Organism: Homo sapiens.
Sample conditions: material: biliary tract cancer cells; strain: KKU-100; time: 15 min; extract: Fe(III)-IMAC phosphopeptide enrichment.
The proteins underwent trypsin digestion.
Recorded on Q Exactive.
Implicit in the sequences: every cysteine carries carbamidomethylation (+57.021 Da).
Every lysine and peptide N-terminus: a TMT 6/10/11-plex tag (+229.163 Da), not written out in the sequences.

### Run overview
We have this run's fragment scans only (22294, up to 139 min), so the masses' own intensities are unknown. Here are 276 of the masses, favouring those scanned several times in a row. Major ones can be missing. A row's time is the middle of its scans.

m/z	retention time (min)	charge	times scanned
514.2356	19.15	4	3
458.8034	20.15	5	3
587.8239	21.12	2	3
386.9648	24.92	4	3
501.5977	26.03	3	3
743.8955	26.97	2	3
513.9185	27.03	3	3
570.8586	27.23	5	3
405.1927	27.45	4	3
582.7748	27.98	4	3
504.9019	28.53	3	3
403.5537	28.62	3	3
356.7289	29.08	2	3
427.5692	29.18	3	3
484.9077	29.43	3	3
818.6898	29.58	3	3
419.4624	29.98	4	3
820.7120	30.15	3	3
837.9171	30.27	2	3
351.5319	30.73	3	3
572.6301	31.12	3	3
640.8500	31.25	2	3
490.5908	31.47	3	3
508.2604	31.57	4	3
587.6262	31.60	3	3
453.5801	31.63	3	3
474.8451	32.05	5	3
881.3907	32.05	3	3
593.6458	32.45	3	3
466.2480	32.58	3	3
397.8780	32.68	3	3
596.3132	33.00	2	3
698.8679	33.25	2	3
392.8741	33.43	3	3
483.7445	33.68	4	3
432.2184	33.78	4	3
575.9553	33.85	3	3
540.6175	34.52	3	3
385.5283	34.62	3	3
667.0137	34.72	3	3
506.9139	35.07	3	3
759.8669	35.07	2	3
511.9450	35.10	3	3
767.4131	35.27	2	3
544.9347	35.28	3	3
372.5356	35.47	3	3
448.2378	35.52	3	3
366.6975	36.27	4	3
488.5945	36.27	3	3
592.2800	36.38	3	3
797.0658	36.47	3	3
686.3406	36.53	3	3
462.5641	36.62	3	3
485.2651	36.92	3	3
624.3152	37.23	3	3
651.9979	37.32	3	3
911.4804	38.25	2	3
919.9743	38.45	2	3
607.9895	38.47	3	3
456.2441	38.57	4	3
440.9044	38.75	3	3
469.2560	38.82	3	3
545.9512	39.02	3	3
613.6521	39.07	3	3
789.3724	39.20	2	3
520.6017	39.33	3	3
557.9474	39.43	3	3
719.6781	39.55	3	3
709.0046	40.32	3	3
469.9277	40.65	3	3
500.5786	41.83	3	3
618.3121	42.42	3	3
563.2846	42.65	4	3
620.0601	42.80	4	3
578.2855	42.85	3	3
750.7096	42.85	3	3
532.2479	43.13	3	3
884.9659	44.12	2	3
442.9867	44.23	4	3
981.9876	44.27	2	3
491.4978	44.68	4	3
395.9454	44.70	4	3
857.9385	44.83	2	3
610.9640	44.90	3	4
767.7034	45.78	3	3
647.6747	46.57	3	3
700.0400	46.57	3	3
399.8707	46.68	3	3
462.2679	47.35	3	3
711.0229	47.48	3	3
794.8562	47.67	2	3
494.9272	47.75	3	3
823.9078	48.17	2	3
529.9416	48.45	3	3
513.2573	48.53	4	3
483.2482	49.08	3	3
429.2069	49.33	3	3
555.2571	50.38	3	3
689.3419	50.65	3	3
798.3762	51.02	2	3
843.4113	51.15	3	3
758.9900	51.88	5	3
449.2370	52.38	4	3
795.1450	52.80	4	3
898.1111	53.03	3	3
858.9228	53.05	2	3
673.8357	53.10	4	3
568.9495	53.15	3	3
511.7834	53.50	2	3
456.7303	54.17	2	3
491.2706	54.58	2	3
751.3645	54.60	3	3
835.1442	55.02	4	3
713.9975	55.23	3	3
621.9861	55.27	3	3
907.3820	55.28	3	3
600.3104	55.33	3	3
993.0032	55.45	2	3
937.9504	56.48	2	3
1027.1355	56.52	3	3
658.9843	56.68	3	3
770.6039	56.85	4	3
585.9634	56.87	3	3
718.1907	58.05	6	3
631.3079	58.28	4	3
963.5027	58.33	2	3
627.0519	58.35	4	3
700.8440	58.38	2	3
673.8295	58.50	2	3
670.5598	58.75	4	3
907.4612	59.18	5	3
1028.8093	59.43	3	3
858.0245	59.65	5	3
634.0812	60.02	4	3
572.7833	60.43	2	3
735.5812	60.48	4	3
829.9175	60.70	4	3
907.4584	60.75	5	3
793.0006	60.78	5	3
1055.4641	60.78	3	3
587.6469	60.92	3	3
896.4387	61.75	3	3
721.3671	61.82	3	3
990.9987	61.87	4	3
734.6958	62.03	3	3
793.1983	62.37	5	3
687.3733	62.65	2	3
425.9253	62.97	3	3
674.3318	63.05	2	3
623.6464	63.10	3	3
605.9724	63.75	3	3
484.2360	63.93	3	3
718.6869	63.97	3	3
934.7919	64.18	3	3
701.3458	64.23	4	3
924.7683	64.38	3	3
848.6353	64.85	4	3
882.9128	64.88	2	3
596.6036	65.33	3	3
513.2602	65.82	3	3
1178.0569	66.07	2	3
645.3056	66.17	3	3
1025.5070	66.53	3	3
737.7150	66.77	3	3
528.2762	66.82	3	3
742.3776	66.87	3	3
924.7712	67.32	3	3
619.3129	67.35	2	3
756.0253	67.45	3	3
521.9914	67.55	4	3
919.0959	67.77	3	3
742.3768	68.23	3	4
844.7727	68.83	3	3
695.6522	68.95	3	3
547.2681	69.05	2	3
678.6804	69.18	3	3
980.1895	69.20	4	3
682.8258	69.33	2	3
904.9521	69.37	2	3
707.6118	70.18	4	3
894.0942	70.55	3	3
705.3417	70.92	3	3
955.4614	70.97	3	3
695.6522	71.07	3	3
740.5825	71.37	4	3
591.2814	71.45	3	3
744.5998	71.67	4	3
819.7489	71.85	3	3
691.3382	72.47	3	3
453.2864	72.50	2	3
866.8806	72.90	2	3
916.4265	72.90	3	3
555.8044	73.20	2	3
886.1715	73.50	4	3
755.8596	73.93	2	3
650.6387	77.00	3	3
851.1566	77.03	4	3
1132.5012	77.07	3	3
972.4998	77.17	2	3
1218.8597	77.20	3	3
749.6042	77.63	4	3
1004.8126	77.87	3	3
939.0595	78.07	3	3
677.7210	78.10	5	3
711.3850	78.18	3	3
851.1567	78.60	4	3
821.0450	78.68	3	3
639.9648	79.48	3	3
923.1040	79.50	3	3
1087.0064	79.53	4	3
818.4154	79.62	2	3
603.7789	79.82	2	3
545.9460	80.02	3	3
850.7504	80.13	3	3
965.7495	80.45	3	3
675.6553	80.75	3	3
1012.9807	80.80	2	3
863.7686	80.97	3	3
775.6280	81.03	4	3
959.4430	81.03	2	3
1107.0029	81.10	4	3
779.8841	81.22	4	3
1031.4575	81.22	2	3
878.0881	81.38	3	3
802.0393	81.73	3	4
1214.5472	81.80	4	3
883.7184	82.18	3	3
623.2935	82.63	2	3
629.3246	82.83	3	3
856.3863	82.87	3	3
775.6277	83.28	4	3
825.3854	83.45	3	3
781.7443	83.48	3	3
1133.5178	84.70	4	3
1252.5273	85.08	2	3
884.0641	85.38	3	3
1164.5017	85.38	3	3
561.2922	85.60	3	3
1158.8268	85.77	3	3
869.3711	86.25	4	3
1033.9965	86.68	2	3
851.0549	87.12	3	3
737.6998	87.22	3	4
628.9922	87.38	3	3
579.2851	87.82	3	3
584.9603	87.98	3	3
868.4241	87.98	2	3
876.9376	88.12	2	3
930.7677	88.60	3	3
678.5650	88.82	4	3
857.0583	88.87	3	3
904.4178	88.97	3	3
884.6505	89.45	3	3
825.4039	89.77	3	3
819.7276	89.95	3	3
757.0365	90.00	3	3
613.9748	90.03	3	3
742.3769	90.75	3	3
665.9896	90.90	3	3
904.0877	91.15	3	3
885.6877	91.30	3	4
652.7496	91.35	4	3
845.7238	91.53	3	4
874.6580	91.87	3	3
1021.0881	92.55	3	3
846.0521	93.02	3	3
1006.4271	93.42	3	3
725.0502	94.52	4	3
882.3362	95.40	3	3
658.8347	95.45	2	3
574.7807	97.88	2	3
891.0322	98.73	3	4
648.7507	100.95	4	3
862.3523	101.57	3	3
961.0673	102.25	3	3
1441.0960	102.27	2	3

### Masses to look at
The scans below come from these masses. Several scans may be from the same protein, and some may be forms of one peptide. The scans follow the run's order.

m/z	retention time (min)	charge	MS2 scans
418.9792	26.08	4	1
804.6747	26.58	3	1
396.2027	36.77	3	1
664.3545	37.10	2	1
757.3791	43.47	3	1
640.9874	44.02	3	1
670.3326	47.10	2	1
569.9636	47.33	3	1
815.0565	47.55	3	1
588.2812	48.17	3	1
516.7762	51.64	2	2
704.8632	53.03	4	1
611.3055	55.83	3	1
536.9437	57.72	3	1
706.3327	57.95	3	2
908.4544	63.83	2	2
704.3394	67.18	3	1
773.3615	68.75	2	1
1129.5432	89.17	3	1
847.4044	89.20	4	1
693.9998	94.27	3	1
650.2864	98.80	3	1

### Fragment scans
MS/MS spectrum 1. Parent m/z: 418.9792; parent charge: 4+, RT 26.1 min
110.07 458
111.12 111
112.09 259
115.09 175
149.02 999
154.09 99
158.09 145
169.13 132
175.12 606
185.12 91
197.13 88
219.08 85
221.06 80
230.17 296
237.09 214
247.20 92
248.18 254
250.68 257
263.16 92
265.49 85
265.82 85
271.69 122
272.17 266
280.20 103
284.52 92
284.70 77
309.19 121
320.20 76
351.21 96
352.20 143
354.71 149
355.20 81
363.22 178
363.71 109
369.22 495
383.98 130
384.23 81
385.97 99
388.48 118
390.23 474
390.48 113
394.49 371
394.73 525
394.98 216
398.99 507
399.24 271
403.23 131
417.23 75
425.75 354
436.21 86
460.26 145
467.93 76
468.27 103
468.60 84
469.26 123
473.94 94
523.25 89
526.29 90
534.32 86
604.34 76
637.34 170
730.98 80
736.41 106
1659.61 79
Candidate: RRNS[Phospho]PVERPPR
Estimated confidence: almost certain, 99%
Source protein: Ubiquitin carboxyl-terminal hydrolase 19 (USP19, O94966)
Fragment assignments: 112.09 is immonium R-NH3, 158.09 is y(1)-NH3, 175.12 is y(1), 185.12 is y(3)++, 230.17 is cleaved tag, 263.16 is y(4)++, 271.69 is b(2)++, 272.17 is y(2), 320.20 is b(3)-NH3++, 351.21 is y(3)-H2O, 352.20 is y(3)-NH3, 363.22 is b(4)-H3PO4++, 369.22 is y(3), 394.49 is precursor-H3PO4++++, 417.23 is y(7)-NH3++, 425.75 is y(7)++, 460.26 is y(8)-H3PO4++, 637.34 is y(5)-NH3, 736.41 is y(6)-NH3

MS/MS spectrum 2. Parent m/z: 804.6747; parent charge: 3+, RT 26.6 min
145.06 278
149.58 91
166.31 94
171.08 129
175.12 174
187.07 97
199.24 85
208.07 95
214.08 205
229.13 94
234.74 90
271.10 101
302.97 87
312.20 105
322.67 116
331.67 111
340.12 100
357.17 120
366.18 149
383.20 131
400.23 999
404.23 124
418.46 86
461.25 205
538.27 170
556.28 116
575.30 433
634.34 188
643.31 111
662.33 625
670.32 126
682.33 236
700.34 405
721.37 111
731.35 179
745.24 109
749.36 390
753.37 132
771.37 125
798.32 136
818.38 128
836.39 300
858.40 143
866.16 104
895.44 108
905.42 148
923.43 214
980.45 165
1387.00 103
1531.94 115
Candidate: SSGNSSSSGSGSGSTSAGSSS[Phospho]PGAR
Estimated confidence: more likely than not, 80%
Not ruled out: SSGNSSSSGSGSGSTSAGSS[Phospho]SPGAR - less likely, 15%
Source protein: Aspartyl/asparaginyl beta-hydroxylase (ASPH, Q12797)
Fragment assignments for the first candidate: 145.06 is int SG, 175.12 is y(1), 229.13 is y(2)-NH3, 383.20 is y(4)-NH3, 400.23 is y(4), 404.23 is b(2), 461.25 is b(3), 556.28 is y(6)-H3PO4, 575.30 is b(4), 634.34 is a(5), 643.31 is y(7)-H3PO4, 662.33 is b(5), 700.34 is y(8)-H3PO4, 721.37 is a(6), 731.35 is b(6)-H2O, 749.36 is b(6), 771.37 is y(9)-H3PO4, 798.32 is y(8), 818.38 is b(7)-H2O, 836.39 is b(7), 858.40 is y(10)-H3PO4, 905.42 is b(8)-H2O, 923.43 is b(8), 980.45 is b(9)

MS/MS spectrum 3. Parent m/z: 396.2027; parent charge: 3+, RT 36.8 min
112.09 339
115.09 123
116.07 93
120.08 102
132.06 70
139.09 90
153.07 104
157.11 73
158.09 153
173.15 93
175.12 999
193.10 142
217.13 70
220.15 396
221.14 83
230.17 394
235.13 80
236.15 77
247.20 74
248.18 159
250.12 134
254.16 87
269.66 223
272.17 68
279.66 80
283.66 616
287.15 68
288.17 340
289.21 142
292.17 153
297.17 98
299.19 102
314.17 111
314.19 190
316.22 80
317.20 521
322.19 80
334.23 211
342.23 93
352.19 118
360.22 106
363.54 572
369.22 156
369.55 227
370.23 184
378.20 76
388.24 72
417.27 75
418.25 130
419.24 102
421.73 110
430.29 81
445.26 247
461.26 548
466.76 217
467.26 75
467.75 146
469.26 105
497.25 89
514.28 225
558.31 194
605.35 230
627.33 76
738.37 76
Candidate: SQS[Phospho]PFRR
Estimated confidence: almost certain, 99%
Source protein: Ribosome biogenesis protein BOP1 (BOP1, Q14137)
Fragment assignments: 112.09 is immonium R-NH3, 120.08 is immonium F, 157.11 is y(1)-H2O, 158.09 is y(1)-NH3, 175.12 is y(1), 230.17 is cleaved tag, 279.66 is y(4)-NH3++, 288.17 is y(4)++, 289.21 is a(1), 314.19 is y(2)-NH3, 317.20 is b(1), 363.54 is precursor-H3PO4+++, 417.27 is a(2), 445.26 is b(2), 461.26 is y(3)-NH3, 514.28 is b(3)-H3PO4, 558.31 is y(4)-NH3

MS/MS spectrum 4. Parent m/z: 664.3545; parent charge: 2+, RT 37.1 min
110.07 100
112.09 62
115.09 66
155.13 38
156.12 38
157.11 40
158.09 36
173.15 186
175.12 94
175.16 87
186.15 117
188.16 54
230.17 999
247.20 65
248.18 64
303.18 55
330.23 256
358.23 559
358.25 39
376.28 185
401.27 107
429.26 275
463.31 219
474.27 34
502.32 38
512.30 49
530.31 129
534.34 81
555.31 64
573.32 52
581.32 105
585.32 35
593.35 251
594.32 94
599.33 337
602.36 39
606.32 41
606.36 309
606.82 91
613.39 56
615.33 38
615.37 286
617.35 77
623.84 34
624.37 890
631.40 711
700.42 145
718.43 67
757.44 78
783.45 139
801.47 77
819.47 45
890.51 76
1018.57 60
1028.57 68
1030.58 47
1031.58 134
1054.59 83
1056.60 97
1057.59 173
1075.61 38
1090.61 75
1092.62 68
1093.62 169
Candidate: QATS[Phospho]PASK
Estimated confidence: highly likely, 95%
Source protein: Nucleolar transcription factor 1 (UBTF, P17480)
Fragment assignments: 230.17 is cleaved tag, 330.23 is a(1), 358.23 is b(1), 376.28 is y(1), 401.27 is a(2), 429.26 is b(2), 463.31 is y(2), 502.32 is a(3), 512.30 is b(3)-H2O, 530.31 is b(3), 534.34 is y(3), 599.33 is b(4)-H3PO4, 613.39 is y(4)-H2O, 615.37 is precursor-H3PO4++, 631.40 is y(4), 700.42 is y(5)-H3PO4, 801.47 is y(6)-H3PO4

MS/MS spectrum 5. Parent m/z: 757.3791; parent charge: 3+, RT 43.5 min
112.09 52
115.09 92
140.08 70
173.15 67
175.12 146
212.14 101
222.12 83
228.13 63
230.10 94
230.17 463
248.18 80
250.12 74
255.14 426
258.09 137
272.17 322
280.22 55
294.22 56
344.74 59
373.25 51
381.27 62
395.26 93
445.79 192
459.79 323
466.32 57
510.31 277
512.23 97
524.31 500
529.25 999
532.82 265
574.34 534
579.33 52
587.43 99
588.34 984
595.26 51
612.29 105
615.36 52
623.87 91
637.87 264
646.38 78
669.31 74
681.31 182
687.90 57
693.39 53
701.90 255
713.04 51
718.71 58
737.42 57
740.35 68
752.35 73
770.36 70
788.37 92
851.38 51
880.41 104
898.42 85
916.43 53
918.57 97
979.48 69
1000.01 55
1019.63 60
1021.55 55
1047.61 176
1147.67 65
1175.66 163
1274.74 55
Candidate: KTTEEQVQAST[Phospho]PCPR
Estimated confidence: highly likely, 95%
Source protein: Ribosome biogenesis protein BOP1 (BOP1, Q14137)
Fragment assignments: 112.09 is immonium R-NH3, 175.12 is y(1), 228.13 is int QV, 230.10 is int PC-CO, 230.17 is cleaved tag, 255.14 is y(2)-NH3, 258.09 is int PC, 272.17 is y(2), 294.22 is b(1)++, 344.74 is b(2)++, 395.26 is b(3)++, 459.79 is b(4)++, 512.23 is y(4)-NH3, 524.31 is b(5)++, 529.25 is y(4), 579.33 is b(6)-H2O++, 587.43 is b(1), 588.34 is b(6)++, 612.29 is y(5)-H3PO4, 637.87 is b(7)++, 693.39 is b(8)-NH3++, 701.90 is b(8)++, 737.42 is b(9)++, 770.36 is y(7)-H3PO4, 898.42 is y(8)-H3PO4, 918.57 is b(4), 1047.61 is b(5), 1147.67 is a(6), 1175.66 is b(6), 1274.74 is b(7)

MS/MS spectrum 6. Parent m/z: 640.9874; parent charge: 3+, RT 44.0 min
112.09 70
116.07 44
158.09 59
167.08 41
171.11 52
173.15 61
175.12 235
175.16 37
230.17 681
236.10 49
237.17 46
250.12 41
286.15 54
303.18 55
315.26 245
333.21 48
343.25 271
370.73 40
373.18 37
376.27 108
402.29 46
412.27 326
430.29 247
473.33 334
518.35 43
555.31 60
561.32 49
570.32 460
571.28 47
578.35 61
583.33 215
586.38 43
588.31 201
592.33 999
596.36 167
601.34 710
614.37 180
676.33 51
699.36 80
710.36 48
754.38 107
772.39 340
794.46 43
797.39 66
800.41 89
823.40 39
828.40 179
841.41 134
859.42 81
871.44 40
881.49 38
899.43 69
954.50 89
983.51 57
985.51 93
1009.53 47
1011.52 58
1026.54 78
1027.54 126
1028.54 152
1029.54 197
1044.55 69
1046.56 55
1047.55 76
Candidate: PNNSGEAPSS[Phospho]PTPK
Estimated confidence: less likely, 35%
Not ruled out: PNNSGEAPSSPT[Phospho]PK - less likely, 30%
Source protein: DNA ligase 3 (LIG3, P49916), if the peptide is right
Fragment assignments for the first candidate: 230.17 is cleaved tag, 237.17 is y(2)++, 370.73 is y(5)-H3PO4++, 376.27 is y(1), 473.33 is y(2), 699.36 is b(5), 800.41 is a(6), 828.40 is b(6), 871.44 is a(7), 899.43 is b(7)

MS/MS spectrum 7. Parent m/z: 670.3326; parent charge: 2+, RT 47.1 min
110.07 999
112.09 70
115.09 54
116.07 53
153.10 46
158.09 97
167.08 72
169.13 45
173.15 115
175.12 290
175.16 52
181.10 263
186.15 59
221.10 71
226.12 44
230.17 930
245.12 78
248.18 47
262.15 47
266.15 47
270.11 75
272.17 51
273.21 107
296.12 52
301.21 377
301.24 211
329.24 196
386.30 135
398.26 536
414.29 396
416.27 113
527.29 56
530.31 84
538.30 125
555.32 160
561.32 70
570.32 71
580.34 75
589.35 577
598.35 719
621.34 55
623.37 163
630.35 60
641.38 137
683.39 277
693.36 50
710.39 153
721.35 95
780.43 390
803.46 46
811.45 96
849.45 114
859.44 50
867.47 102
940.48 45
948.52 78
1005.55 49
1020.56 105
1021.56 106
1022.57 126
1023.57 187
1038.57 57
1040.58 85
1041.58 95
Candidate: VS[Phospho]PQPM[Oxidation]ISR
Estimated confidence: almost certain, 99%
Source protein: SLAIN motif-containing protein 2 (SLAIN2, Q9P270)
Fragment assignments: 112.09 is immonium R-NH3, 158.09 is y(1)-NH3, 175.12 is y(1), 230.17 is cleaved tag, 245.12 is y(2)-NH3, 262.15 is y(2), 301.24 is a(1), 329.24 is b(1), 398.26 is b(2)-H3PO4, 555.32 is y(5)-CH4SO, 621.34 is precursor-H3PO4++, 623.37 is b(4)-H3PO4, 721.35 is b(4), 780.43 is y(7)-CH4SO, 867.47 is b(6)-H3PO4

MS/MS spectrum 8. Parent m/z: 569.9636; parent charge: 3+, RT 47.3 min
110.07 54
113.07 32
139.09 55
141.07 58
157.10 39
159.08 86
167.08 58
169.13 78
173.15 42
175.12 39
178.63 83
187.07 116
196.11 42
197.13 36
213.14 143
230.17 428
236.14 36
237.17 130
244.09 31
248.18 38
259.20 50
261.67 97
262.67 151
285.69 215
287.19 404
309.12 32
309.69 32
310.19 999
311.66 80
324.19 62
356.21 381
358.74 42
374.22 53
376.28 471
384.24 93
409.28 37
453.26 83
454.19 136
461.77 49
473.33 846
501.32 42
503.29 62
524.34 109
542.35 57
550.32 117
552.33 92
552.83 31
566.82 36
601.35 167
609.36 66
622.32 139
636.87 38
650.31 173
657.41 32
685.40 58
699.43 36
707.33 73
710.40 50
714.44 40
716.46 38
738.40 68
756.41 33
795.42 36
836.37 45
Candidate: unidentified

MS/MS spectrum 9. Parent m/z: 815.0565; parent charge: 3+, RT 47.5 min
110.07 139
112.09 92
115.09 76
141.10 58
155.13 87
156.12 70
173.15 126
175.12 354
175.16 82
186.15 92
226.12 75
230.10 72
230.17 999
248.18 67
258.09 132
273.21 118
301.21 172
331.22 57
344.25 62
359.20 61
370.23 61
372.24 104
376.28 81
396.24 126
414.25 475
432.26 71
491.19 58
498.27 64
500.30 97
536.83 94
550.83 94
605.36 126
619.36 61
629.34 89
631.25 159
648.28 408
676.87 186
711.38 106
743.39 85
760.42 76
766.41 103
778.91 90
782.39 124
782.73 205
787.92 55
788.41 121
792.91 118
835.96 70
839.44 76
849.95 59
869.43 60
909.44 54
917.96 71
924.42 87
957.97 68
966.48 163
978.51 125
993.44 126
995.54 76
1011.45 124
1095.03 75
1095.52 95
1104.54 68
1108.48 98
Candidate: AAQENKHDS[Phospho]YIPCSER
Estimated confidence: almost certain, 99%
Source protein: ARF GTPase-activating protein GIT2 (GIT2, Q14161)
Fragment assignments: 110.07 is immonium H, 112.09 is immonium R-NH3, 175.12 is y(1), 230.17 is cleaved tag, 273.21 is a(1), 301.21 is b(1), 344.25 is a(2), 372.24 is b(2), 500.30 is b(3), 550.83 is b(6)++, 619.36 is b(7)++, 629.34 is b(4), 631.25 is y(5)-NH3, 648.28 is y(5), 676.87 is b(8)++, 711.38 is b(9)-H3PO4++, 743.39 is b(5), 782.39 is precursor-H3PO4+++, 782.73 is precursor-H3PO4+++ isotope, 792.91 is b(10)-H3PO4++, 924.42 is y(7), 993.44 is y(8)-H3PO4, 1108.48 is y(9)-H3PO4

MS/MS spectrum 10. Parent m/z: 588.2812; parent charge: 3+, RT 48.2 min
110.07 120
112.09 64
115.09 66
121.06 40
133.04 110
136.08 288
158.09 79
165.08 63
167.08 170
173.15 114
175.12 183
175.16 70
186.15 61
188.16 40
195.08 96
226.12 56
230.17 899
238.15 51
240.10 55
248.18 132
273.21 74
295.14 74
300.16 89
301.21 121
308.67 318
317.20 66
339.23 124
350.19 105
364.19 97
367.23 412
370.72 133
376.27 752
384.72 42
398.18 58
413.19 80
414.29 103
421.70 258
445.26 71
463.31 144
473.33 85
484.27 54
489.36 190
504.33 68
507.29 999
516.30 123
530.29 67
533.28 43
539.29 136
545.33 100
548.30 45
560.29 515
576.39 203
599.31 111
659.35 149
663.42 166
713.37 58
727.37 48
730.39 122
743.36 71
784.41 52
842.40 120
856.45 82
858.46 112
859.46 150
Candidate: HYS[Phospho]QDCSSIK
Estimated confidence: almost certain, 99%
Source protein: Rho GTPase-activating protein 23 (ARHGAP23, Q9P227)
Fragment assignments: 110.07 is immonium H, 133.04 is immonium C(cam), 136.08 is immonium Y, 230.17 is cleaved tag, 300.16 is b(3)-H3PO4++, 339.23 is a(1), 364.19 is b(4)-H3PO4++, 367.23 is b(1), 376.27 is y(1), 421.70 is b(5)-H3PO4++, 489.36 is y(2), 530.29 is b(2), 576.39 is y(3), 599.31 is b(3)-H3PO4, 663.42 is y(4), 727.37 is b(4)-H3PO4, 842.40 is b(5)-H3PO4

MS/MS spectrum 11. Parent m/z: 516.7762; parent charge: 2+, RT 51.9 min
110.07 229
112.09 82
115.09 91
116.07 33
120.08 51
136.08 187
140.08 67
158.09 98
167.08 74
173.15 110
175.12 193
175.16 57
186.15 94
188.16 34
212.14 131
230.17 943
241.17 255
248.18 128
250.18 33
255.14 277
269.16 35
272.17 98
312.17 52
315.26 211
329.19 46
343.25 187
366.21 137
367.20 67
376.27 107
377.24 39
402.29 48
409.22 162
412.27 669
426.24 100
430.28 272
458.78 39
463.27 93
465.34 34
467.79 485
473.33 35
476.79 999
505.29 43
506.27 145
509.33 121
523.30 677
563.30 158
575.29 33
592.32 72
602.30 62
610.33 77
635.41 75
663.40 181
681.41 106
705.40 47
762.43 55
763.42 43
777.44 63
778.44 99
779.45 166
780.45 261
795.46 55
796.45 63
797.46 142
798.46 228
Candidate: LS[Phospho]PPGPR
Estimated confidence: about even, 50%
Not ruled out: IS[Phospho]PPGPR - about even, 50%
Source protein: Formin-binding protein 4 (FNBP4, Q8N3X1) (or a close relative)
Fragment assignments for the first candidate: 112.09 is immonium R-NH3, 158.09 is y(1)-NH3, 175.12 is y(1), 230.17 is cleaved tag, 255.14 is y(2)-NH3, 272.17 is y(2), 312.17 is y(3)-NH3, 315.26 is a(1), 329.19 is y(3), 343.25 is b(1), 409.22 is y(4)-NH3, 412.27 is b(2)-H3PO4, 426.24 is y(4), 467.79 is precursor-H3PO4++, 506.27 is y(5)-NH3, 509.33 is b(3)-H3PO4, 523.30 is y(5), 592.32 is y(6)-H3PO4, 663.40 is b(5)-H3PO4

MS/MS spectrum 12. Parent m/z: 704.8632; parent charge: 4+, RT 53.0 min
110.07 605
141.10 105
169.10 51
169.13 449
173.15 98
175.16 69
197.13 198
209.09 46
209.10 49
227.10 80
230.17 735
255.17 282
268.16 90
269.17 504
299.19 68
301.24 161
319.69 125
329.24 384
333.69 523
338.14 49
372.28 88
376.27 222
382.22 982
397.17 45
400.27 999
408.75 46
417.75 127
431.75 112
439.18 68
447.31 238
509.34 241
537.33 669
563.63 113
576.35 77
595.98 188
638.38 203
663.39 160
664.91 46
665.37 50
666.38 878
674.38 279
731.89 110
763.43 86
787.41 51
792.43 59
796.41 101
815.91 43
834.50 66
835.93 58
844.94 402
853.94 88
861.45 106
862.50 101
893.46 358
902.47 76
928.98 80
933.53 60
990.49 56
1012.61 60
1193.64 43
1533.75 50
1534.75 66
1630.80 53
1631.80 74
Candidate: VAHEPVAPPEDKES[Phospho]ESEAK
Estimated confidence: almost certain, 99%
Source protein: Phosphatidate cytidylyltransferase 2 (CDS2, O95674)
Fragment assignments: 110.07 is immonium H, 141.10 is int AP-CO, 169.10 is int AP, 169.13 is int PV-CO, 197.13 is int PV, 209.09 is int EP-H2O, 209.10 is int AH, 227.10 is int EP, 230.17 is cleaved tag, 268.16 is int PVA, 269.17 is b(3)++, 301.24 is a(1), 329.24 is b(1), 333.69 is b(4)++, 338.14 is int AHE, 372.28 is a(2), 376.27 is y(1), 382.22 is b(5)++, 400.27 is b(2), 431.75 is b(6)++, 439.18 is int PPED, 447.31 is y(2), 509.34 is a(3), 537.33 is b(3), 576.35 is y(3), 638.38 is a(4), 663.39 is y(4), 666.38 is b(4), 674.38 is y(8)-H3PO4++, 731.89 is y(9)-H3PO4++, 763.43 is b(5), 792.43 is y(5), 796.41 is y(10)-H3PO4++, 834.50 is a(6), 844.94 is y(11)-H3PO4++, 861.45 is y(6)-H3PO4, 862.50 is b(6), 893.46 is y(12)-H3PO4++, 928.98 is y(13)-H3PO4++, 933.53 is b(7), 990.49 is y(7)-H3PO4

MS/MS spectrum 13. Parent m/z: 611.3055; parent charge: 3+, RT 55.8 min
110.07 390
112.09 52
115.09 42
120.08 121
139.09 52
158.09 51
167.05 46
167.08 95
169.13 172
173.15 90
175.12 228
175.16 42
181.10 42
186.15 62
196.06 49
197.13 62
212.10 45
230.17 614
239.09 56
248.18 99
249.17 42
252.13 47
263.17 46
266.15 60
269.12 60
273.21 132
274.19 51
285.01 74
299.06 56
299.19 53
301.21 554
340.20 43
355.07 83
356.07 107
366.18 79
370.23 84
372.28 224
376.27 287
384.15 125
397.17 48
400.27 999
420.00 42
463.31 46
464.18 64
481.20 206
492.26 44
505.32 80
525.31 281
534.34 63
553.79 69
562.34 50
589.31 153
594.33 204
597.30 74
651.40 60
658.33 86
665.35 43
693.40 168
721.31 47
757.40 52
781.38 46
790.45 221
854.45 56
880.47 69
Candidate: AVPPGNDPVS[Phospho]PAM[Oxidation]VR
Estimated confidence: almost certain, 99%
Source protein: Ubiquitin carboxyl-terminal hydrolase 19 (USP19, O94966)
Fragment assignments: 112.09 is immonium R-NH3, 158.09 is y(1)-NH3, 175.12 is y(1), 230.17 is cleaved tag, 252.13 is int PPG, 269.12 is int PGN, 273.21 is a(1), 274.19 is y(2), 301.21 is b(1), 366.18 is int PPGN, 372.28 is a(2), 384.15 is int PGND, 400.27 is b(2), 481.20 is int PPGND, 492.26 is y(4), 525.31 is y(5)-CH4SO, 589.31 is y(5), 651.40 is b(5), 658.33 is y(6)-H3PO4, 757.40 is y(7)-H3PO4, 854.45 is y(8)-H3PO4, 880.47 is b(7)

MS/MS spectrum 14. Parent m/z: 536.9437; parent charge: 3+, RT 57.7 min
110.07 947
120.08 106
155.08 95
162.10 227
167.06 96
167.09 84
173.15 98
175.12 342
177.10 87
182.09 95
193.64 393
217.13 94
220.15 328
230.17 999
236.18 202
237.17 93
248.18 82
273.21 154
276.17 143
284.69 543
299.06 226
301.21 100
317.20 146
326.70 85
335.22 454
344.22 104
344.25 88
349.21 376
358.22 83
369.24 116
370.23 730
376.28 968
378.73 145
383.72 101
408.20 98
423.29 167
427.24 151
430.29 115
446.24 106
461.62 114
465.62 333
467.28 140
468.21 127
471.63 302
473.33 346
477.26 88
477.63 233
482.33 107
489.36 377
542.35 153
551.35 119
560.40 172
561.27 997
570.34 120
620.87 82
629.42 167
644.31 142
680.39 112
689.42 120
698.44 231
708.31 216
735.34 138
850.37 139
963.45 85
Candidate: RLS[Phospho]ESS[Phospho]ALK
Estimated confidence: more likely than not, 80%
Not ruled out: RLS[Phospho]ES[Phospho]SALK - less likely, 20%
Source protein: ATPase WRNIP1 (WRNIP1, Q96S55)
Fragment assignments for the first candidate: 193.64 is b(1)++, 230.17 is cleaved tag, 284.69 is b(3)-H3PO4++, 349.21 is b(4)-H3PO4++, 376.28 is y(1), 482.33 is b(2)-NH3, 489.36 is y(2), 560.40 is y(3), 629.42 is y(4)-H3PO4

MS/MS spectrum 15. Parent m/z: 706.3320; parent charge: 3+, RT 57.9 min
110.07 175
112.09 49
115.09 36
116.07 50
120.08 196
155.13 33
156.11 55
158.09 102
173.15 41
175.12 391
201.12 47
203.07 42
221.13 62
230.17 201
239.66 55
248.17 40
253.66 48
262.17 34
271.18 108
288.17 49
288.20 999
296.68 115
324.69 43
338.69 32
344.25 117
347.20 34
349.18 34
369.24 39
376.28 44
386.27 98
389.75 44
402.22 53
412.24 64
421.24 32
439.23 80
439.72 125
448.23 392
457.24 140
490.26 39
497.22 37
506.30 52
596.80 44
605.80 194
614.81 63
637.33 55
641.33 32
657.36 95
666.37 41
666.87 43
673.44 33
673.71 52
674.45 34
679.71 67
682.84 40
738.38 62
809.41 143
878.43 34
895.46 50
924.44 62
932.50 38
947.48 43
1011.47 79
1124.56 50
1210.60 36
Candidate: RHS[Phospho]TSDLSDATFSDIR
Estimated confidence: highly likely, 90%
Not ruled out: RHST[Phospho]SDLSDATFSDIR - less likely, 5%
Source protein: Rho GTPase-activating protein 23 (ARHGAP23, Q9P227)
Fragment assignments for the first candidate: 110.07 is immonium H, 112.09 is immonium R-NH3, 120.08 is immonium F, 158.09 is y(1)-NH3, 175.12 is y(1), 201.12 is int LS, 203.07 is int SD, 230.17 is cleaved tag, 253.66 is b(2)-NH3++, 262.17 is b(2)++, 271.18 is y(2)-NH3, 288.20 is y(2), 296.68 is b(3)-H3PO4++, 347.20 is b(4)-H3PO4++, 386.27 is b(1), 448.23 is b(6)-H3PO4++, 490.26 is y(4), 497.22 is b(6)++, 506.30 is b(2)-NH3, 605.80 is b(9)-H3PO4++, 637.33 is y(5), 738.38 is y(6), 809.41 is y(7), 895.46 is b(6)-H3PO4, 924.44 is y(8), 1011.47 is y(9), 1124.56 is y(10), 1210.60 is b(9)-H3PO4

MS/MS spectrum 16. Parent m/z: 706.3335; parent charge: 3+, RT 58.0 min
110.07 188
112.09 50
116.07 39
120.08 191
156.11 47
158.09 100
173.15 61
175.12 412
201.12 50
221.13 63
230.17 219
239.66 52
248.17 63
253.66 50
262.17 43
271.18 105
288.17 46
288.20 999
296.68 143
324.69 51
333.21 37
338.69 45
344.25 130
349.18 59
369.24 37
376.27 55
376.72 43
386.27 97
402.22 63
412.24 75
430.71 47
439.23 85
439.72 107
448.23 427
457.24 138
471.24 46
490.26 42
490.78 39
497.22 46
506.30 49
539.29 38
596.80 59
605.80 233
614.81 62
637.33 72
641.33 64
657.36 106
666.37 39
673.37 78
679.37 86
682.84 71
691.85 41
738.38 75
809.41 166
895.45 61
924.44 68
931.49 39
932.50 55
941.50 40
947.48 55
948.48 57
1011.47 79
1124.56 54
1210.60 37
Same precursor as scan 15 and at about the same time. Recurring here: that scan's y(2), y(4), y(5), y(6), y(7), y(8), y(9) and y(10).
Candidate: RHS[Phospho]TSDLSDATFSDIR
Estimated confidence: highly likely, 90%
Source protein: Rho GTPase-activating protein 23 (ARHGAP23, Q9P227)
Fragment assignments: 110.07 is immonium H, 112.09 is immonium R-NH3, 120.08 is immonium F, 158.09 is y(1)-NH3, 175.12 is y(1), 201.12 is int LS, 230.17 is cleaved tag, 253.66 is b(2)-NH3++, 262.17 is b(2)++, 271.18 is y(2)-NH3, 288.20 is y(2), 296.68 is b(3)-H3PO4++, 386.27 is b(1), 448.23 is b(6)-H3PO4++, 490.26 is y(4), 497.22 is b(6)++, 506.30 is b(2)-NH3, 605.80 is b(9)-H3PO4++, 637.33 is y(5), 641.33 is b(10)-H3PO4++, 691.85 is b(11)-H3PO4++, 738.38 is y(6), 809.41 is y(7), 895.45 is b(6)-H3PO4, 924.44 is y(8), 1011.47 is y(9), 1124.56 is y(10), 1210.60 is b(9)-H3PO4

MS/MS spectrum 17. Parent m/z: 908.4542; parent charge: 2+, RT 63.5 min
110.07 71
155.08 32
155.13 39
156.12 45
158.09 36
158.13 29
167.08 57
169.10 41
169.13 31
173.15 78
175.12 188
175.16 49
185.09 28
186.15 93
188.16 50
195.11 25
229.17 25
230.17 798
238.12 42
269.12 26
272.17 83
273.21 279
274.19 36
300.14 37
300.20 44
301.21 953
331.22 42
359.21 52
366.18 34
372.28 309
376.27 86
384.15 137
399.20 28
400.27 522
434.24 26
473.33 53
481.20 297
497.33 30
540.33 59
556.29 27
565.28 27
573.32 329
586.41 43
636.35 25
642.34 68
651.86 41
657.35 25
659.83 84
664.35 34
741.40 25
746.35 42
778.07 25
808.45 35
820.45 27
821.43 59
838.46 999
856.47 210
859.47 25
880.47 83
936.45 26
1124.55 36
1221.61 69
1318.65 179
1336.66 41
Against scan 13, the neutral mass is about 16.00 Da lighter. Shared peaks include scan 13's b(1), b(2), b(7), y(1) and y(2). Shifted by that mass: that scan's y(5) to 573.32.
Candidate: AVPPGNDPVS[Phospho]PAMVR
Estimated confidence: almost certain, 99%
Source protein: Ubiquitin carboxyl-terminal hydrolase 19 (USP19, O94966)
Fragment assignments: 155.08 is int PG, 158.09 is y(1)-NH3, 169.10 is int PA, 175.12 is y(1), 195.11 is int PP, 230.17 is cleaved tag, 269.12 is int PGN, 273.21 is a(1), 274.19 is y(2), 300.14 is int PAM, 301.21 is b(1), 366.18 is int PPGN, 372.28 is a(2), 384.15 is int PGND, 399.20 is int PAMV, 400.27 is b(2), 481.20 is int PPGND, 497.33 is b(3), 556.29 is y(5)-NH3, 573.32 is y(5), 642.34 is y(6)-H3PO4, 659.83 is y(13)-H3PO4++, 741.40 is y(7)-H3PO4, 838.46 is y(8)-H3PO4, 859.47 is precursor-H3PO4++, 880.47 is b(7), 1124.55 is y(11)-H3PO4, 1221.61 is y(12)-H3PO4, 1318.65 is y(13)-H3PO4

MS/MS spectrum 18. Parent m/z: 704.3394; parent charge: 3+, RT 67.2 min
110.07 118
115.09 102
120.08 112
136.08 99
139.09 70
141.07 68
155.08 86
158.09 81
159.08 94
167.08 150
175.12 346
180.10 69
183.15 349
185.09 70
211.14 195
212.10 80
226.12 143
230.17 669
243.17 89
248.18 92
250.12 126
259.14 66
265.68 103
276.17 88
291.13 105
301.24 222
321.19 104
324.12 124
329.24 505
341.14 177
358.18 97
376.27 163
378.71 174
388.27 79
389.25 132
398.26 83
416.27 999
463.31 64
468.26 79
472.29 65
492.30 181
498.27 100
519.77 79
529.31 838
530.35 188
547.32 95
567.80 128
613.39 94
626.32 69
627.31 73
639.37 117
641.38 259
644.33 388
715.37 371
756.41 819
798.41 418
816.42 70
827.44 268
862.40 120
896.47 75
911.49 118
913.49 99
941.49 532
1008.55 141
Candidate: VSPQDANPLM[Oxidation]AN[Deamidated]GT[Phospho]LTR
Estimated confidence: highly likely, 90%
Source protein: Catenin delta-1 (CTNND1, O60716)
Fragment assignments: 158.09 is y(1)-NH3, 167.08 is int SP-H2O, 175.12 is y(1), 183.15 is int PL-CO, 185.09 is int SP, 211.14 is int PL, 212.10 is int NP, 226.12 is int PQ, 230.17 is cleaved tag, 259.14 is y(2)-NH3, 276.17 is y(2), 301.24 is a(1), 329.24 is b(1), 341.14 is int PQD, 358.18 is int PLM[Oxidation], 388.27 is a(2), 389.25 is y(3), 398.26 is b(2)-H2O, 416.27 is b(2), 472.29 is y(4)-H3PO4, 529.31 is y(5)-H3PO4, 613.39 is a(4), 641.38 is b(4), 644.33 is y(6)-H3PO4, 715.37 is y(7)-H3PO4, 756.41 is b(5), 827.44 is b(6), 862.40 is y(8)-H3PO4, 913.49 is a(7), 941.49 is b(7)

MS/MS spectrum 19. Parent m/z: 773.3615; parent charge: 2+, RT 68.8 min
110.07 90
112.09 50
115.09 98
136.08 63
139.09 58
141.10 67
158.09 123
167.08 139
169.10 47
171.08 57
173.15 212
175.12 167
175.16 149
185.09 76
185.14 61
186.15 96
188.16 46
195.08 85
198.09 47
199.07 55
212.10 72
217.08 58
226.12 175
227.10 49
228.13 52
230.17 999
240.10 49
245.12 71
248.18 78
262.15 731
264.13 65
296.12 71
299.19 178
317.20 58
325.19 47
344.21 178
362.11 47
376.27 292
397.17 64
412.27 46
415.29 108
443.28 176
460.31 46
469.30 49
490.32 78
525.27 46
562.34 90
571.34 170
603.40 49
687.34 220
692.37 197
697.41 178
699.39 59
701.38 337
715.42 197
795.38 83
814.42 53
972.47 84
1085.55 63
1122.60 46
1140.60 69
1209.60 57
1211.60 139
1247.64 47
Candidate: S[Phospho]LGLDINM[Oxidation]DSR
Estimated confidence: almost certain, 99%
Source protein: Centromere protein N (CENPN, Q96H22)
Fragment assignments: 112.09 is immonium R-NH3, 158.09 is y(1)-NH3, 175.12 is y(1), 230.17 is cleaved tag, 245.12 is y(2)-NH3, 262.15 is y(2), 397.17 is b(1), 412.27 is b(2)-H3PO4, 469.30 is b(3)-H3PO4, 687.34 is y(6)-CH4SO, 697.41 is b(5)-H3PO4, 795.38 is b(5), 972.47 is y(9)-CH4SO

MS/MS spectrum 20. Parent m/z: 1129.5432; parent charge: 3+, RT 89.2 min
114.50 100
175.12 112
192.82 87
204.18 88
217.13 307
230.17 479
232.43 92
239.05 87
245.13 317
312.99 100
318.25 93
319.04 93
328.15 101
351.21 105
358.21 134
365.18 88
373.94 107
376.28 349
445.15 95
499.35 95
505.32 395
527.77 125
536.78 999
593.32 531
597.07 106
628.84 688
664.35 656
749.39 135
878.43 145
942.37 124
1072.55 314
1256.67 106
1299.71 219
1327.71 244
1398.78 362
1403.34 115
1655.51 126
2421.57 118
Candidate: IRAEEEDLAAVPFLAS[Phospho]DNEEEEDEK
Estimated confidence: highly likely, 90%
Source protein: E3 ubiquitin-protein ligase HERC2 (HERC2, O95714)
Fragment assignments: 217.13 is int PF-CO, 230.17 is cleaved tag, 245.13 is int PF, 358.21 is int PFL, 376.28 is y(1), 499.35 is b(2), 505.32 is y(2), 527.77 is b(7)-H2O++, 536.78 is b(7)++, 593.32 is b(8)++, 628.84 is b(9)++, 664.35 is b(10)++, 749.39 is y(4), 878.43 is y(5), 1072.55 is b(7), 1256.67 is b(9), 1299.71 is a(10), 1327.71 is b(10)

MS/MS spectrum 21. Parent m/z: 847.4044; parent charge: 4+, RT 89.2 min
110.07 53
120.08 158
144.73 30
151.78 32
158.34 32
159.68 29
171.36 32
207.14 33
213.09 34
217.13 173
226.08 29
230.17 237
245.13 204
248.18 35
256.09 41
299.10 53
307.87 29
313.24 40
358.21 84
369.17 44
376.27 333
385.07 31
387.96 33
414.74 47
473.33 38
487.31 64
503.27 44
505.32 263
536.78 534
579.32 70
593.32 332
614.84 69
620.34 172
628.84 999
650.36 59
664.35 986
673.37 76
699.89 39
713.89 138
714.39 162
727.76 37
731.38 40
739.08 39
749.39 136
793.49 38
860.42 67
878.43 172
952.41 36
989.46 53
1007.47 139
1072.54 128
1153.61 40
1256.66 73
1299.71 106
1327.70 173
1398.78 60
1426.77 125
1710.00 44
Same neutral mass as scan 20, in a different charge state and at about the same time. The peaks in common include that scan's b(9), b(9)++, b(10), b(10)++, y(1), y(2), y(4) and y(5).
Candidate: IRAEEEDLAAVPFLAS[Phospho]DNEEEEDEK
Estimated confidence: almost certain, 99%
Source protein: E3 ubiquitin-protein ligase HERC2 (HERC2, O95714)
Fragment assignments: 120.08 is immonium F, 217.13 is int PF-CO, 230.17 is cleaved tag, 245.13 is int PF, 358.21 is int PFL, 376.27 is y(1), 414.74 is b(5)++, 487.31 is y(2)-H2O, 505.32 is y(2), 536.78 is b(7)++, 593.32 is b(8)++, 620.34 is y(3), 628.84 is b(9)++, 664.35 is b(10)++, 713.89 is b(11)++, 714.39 is b(11)++ isotope, 731.38 is y(4)-H2O, 749.39 is y(4), 860.42 is y(5)-H2O, 878.43 is y(5), 989.46 is y(6)-H2O, 1007.47 is y(6), 1072.54 is b(7), 1256.66 is b(9), 1299.71 is a(10), 1327.70 is b(10), 1398.78 is a(11), 1426.77 is b(11)

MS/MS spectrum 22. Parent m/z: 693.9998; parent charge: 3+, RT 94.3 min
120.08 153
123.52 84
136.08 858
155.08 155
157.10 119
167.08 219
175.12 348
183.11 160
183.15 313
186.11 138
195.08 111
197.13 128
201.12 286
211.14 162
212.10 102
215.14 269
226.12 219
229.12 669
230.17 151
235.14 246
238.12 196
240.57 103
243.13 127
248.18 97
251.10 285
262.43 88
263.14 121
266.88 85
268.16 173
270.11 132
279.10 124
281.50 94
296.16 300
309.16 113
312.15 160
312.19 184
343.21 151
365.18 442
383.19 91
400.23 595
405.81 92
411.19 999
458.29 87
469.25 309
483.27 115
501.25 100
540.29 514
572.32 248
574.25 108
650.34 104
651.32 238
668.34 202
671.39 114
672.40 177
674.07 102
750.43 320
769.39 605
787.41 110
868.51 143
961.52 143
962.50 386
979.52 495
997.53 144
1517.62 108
Candidate: unknown

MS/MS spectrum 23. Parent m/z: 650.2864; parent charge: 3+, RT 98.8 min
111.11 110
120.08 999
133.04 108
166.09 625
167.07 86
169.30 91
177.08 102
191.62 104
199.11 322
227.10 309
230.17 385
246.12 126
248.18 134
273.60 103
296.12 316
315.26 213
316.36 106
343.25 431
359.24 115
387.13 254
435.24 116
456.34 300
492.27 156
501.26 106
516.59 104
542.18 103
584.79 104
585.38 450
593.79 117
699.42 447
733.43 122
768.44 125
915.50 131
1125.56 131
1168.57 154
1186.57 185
Candidate: ILENSEDSS[Phospho]PECLF
Estimated confidence: about even, 60%
Not ruled out: ILENSEDS[Phospho]SPECLF - less likely, 35%
Source protein: Lymphoid-specific helicase (HELLS, Q9NRZ9)
Fragment assignments for the first candidate: 120.08 is immonium F, 133.04 is immonium C(cam), 166.09 is y(1), 199.11 is int PE-CO, 227.10 is int PE, 230.17 is cleaved tag, 315.26 is a(1), 343.25 is b(1), 387.13 is int PEC, 456.34 is b(2), 585.38 is b(3), 699.42 is b(4), 768.44 is b(5)-H2O, 915.50 is b(6), 1186.57 is b(9)-H3PO4

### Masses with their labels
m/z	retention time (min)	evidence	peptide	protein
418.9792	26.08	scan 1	RRNS[Phospho]PVERPPR	USP19
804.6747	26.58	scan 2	SSGNSSSSGSGSGSTSAGSSS[Phospho]PGAR (site uncertain)	ASPH
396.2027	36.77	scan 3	SQS[Phospho]PFRR	BOP1
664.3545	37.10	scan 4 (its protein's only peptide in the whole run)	QATS[Phospho]PASK	UBTF (rests on one peptide)
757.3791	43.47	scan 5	KTTEEQVQAST[Phospho]PCPR	BOP1
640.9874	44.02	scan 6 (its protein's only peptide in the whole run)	PNNSGEAPSS[Phospho]PTPK (only a guess)	LIG3, if the peptide is right (rests on one peptide)
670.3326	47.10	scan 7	VS[Phospho]PQPM[Oxidation]ISR	SLAIN2
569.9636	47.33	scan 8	unknown	-
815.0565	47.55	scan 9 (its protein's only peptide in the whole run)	AAQENKHDS[Phospho]YIPCSER	GIT2 (rests on one peptide)
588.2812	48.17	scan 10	HYS[Phospho]QDCSSIK	ARHGAP23
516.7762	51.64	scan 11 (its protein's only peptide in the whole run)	LS[Phospho]PPGPR (I or L uncertain)	FNBP4 (or a close relative) (rests on one peptide)
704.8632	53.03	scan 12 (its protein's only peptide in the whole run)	VAHEPVAPPEDKES[Phospho]ESEAK	CDS2 (rests on one peptide)
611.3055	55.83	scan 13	AVPPGNDPVS[Phospho]PAM[Oxidation]VR	USP19
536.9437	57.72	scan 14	RLS[Phospho]ESS[Phospho]ALK (site uncertain)	WRNIP1
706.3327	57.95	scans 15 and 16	RHS[Phospho]TSDLSDATFSDIR	ARHGAP23
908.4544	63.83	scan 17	AVPPGNDPVS[Phospho]PAMVR	USP19
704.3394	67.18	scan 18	VSPQDANPLM[Oxidation]AN[Deamidated]GT[Phospho]LTR	CTNND1
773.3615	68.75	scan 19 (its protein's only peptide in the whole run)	S[Phospho]LGLDINM[Oxidation]DSR	CENPN (rests on one peptide)
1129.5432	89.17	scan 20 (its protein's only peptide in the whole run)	IRAEEEDLAAVPFLAS[Phospho]DNEEEEDEK	HERC2 (rests on one peptide)
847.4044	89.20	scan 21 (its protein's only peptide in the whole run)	IRAEEEDLAAVPFLAS[Phospho]DNEEEEDEK	HERC2 (rests on one peptide)
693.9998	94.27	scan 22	unknown	-
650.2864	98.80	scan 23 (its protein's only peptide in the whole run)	ILENSEDSS[Phospho]PECLF (site uncertain)	HELLS (rests on one peptide)

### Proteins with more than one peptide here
- Scans 1, 13 and 17: 2 peptides of Ubiquitin carboxyl-terminal hydrolase 19 (USP19, O94966). These scans cover residues 235-249 and 1213-1223 of its 1318 residues.
- Scans 3 and 5: 2 peptides of Ribosome biogenesis protein BOP1 (BOP1, Q14137). These scans cover residues 96-110 and 571-577 of its 746 residues.
- Scans 10, 15 and 16: 2 peptides of Rho GTPase-activating protein 23 (ARHGAP23, Q9P227). These scans cover residues 596-605 and 675-690 of its 1491 residues.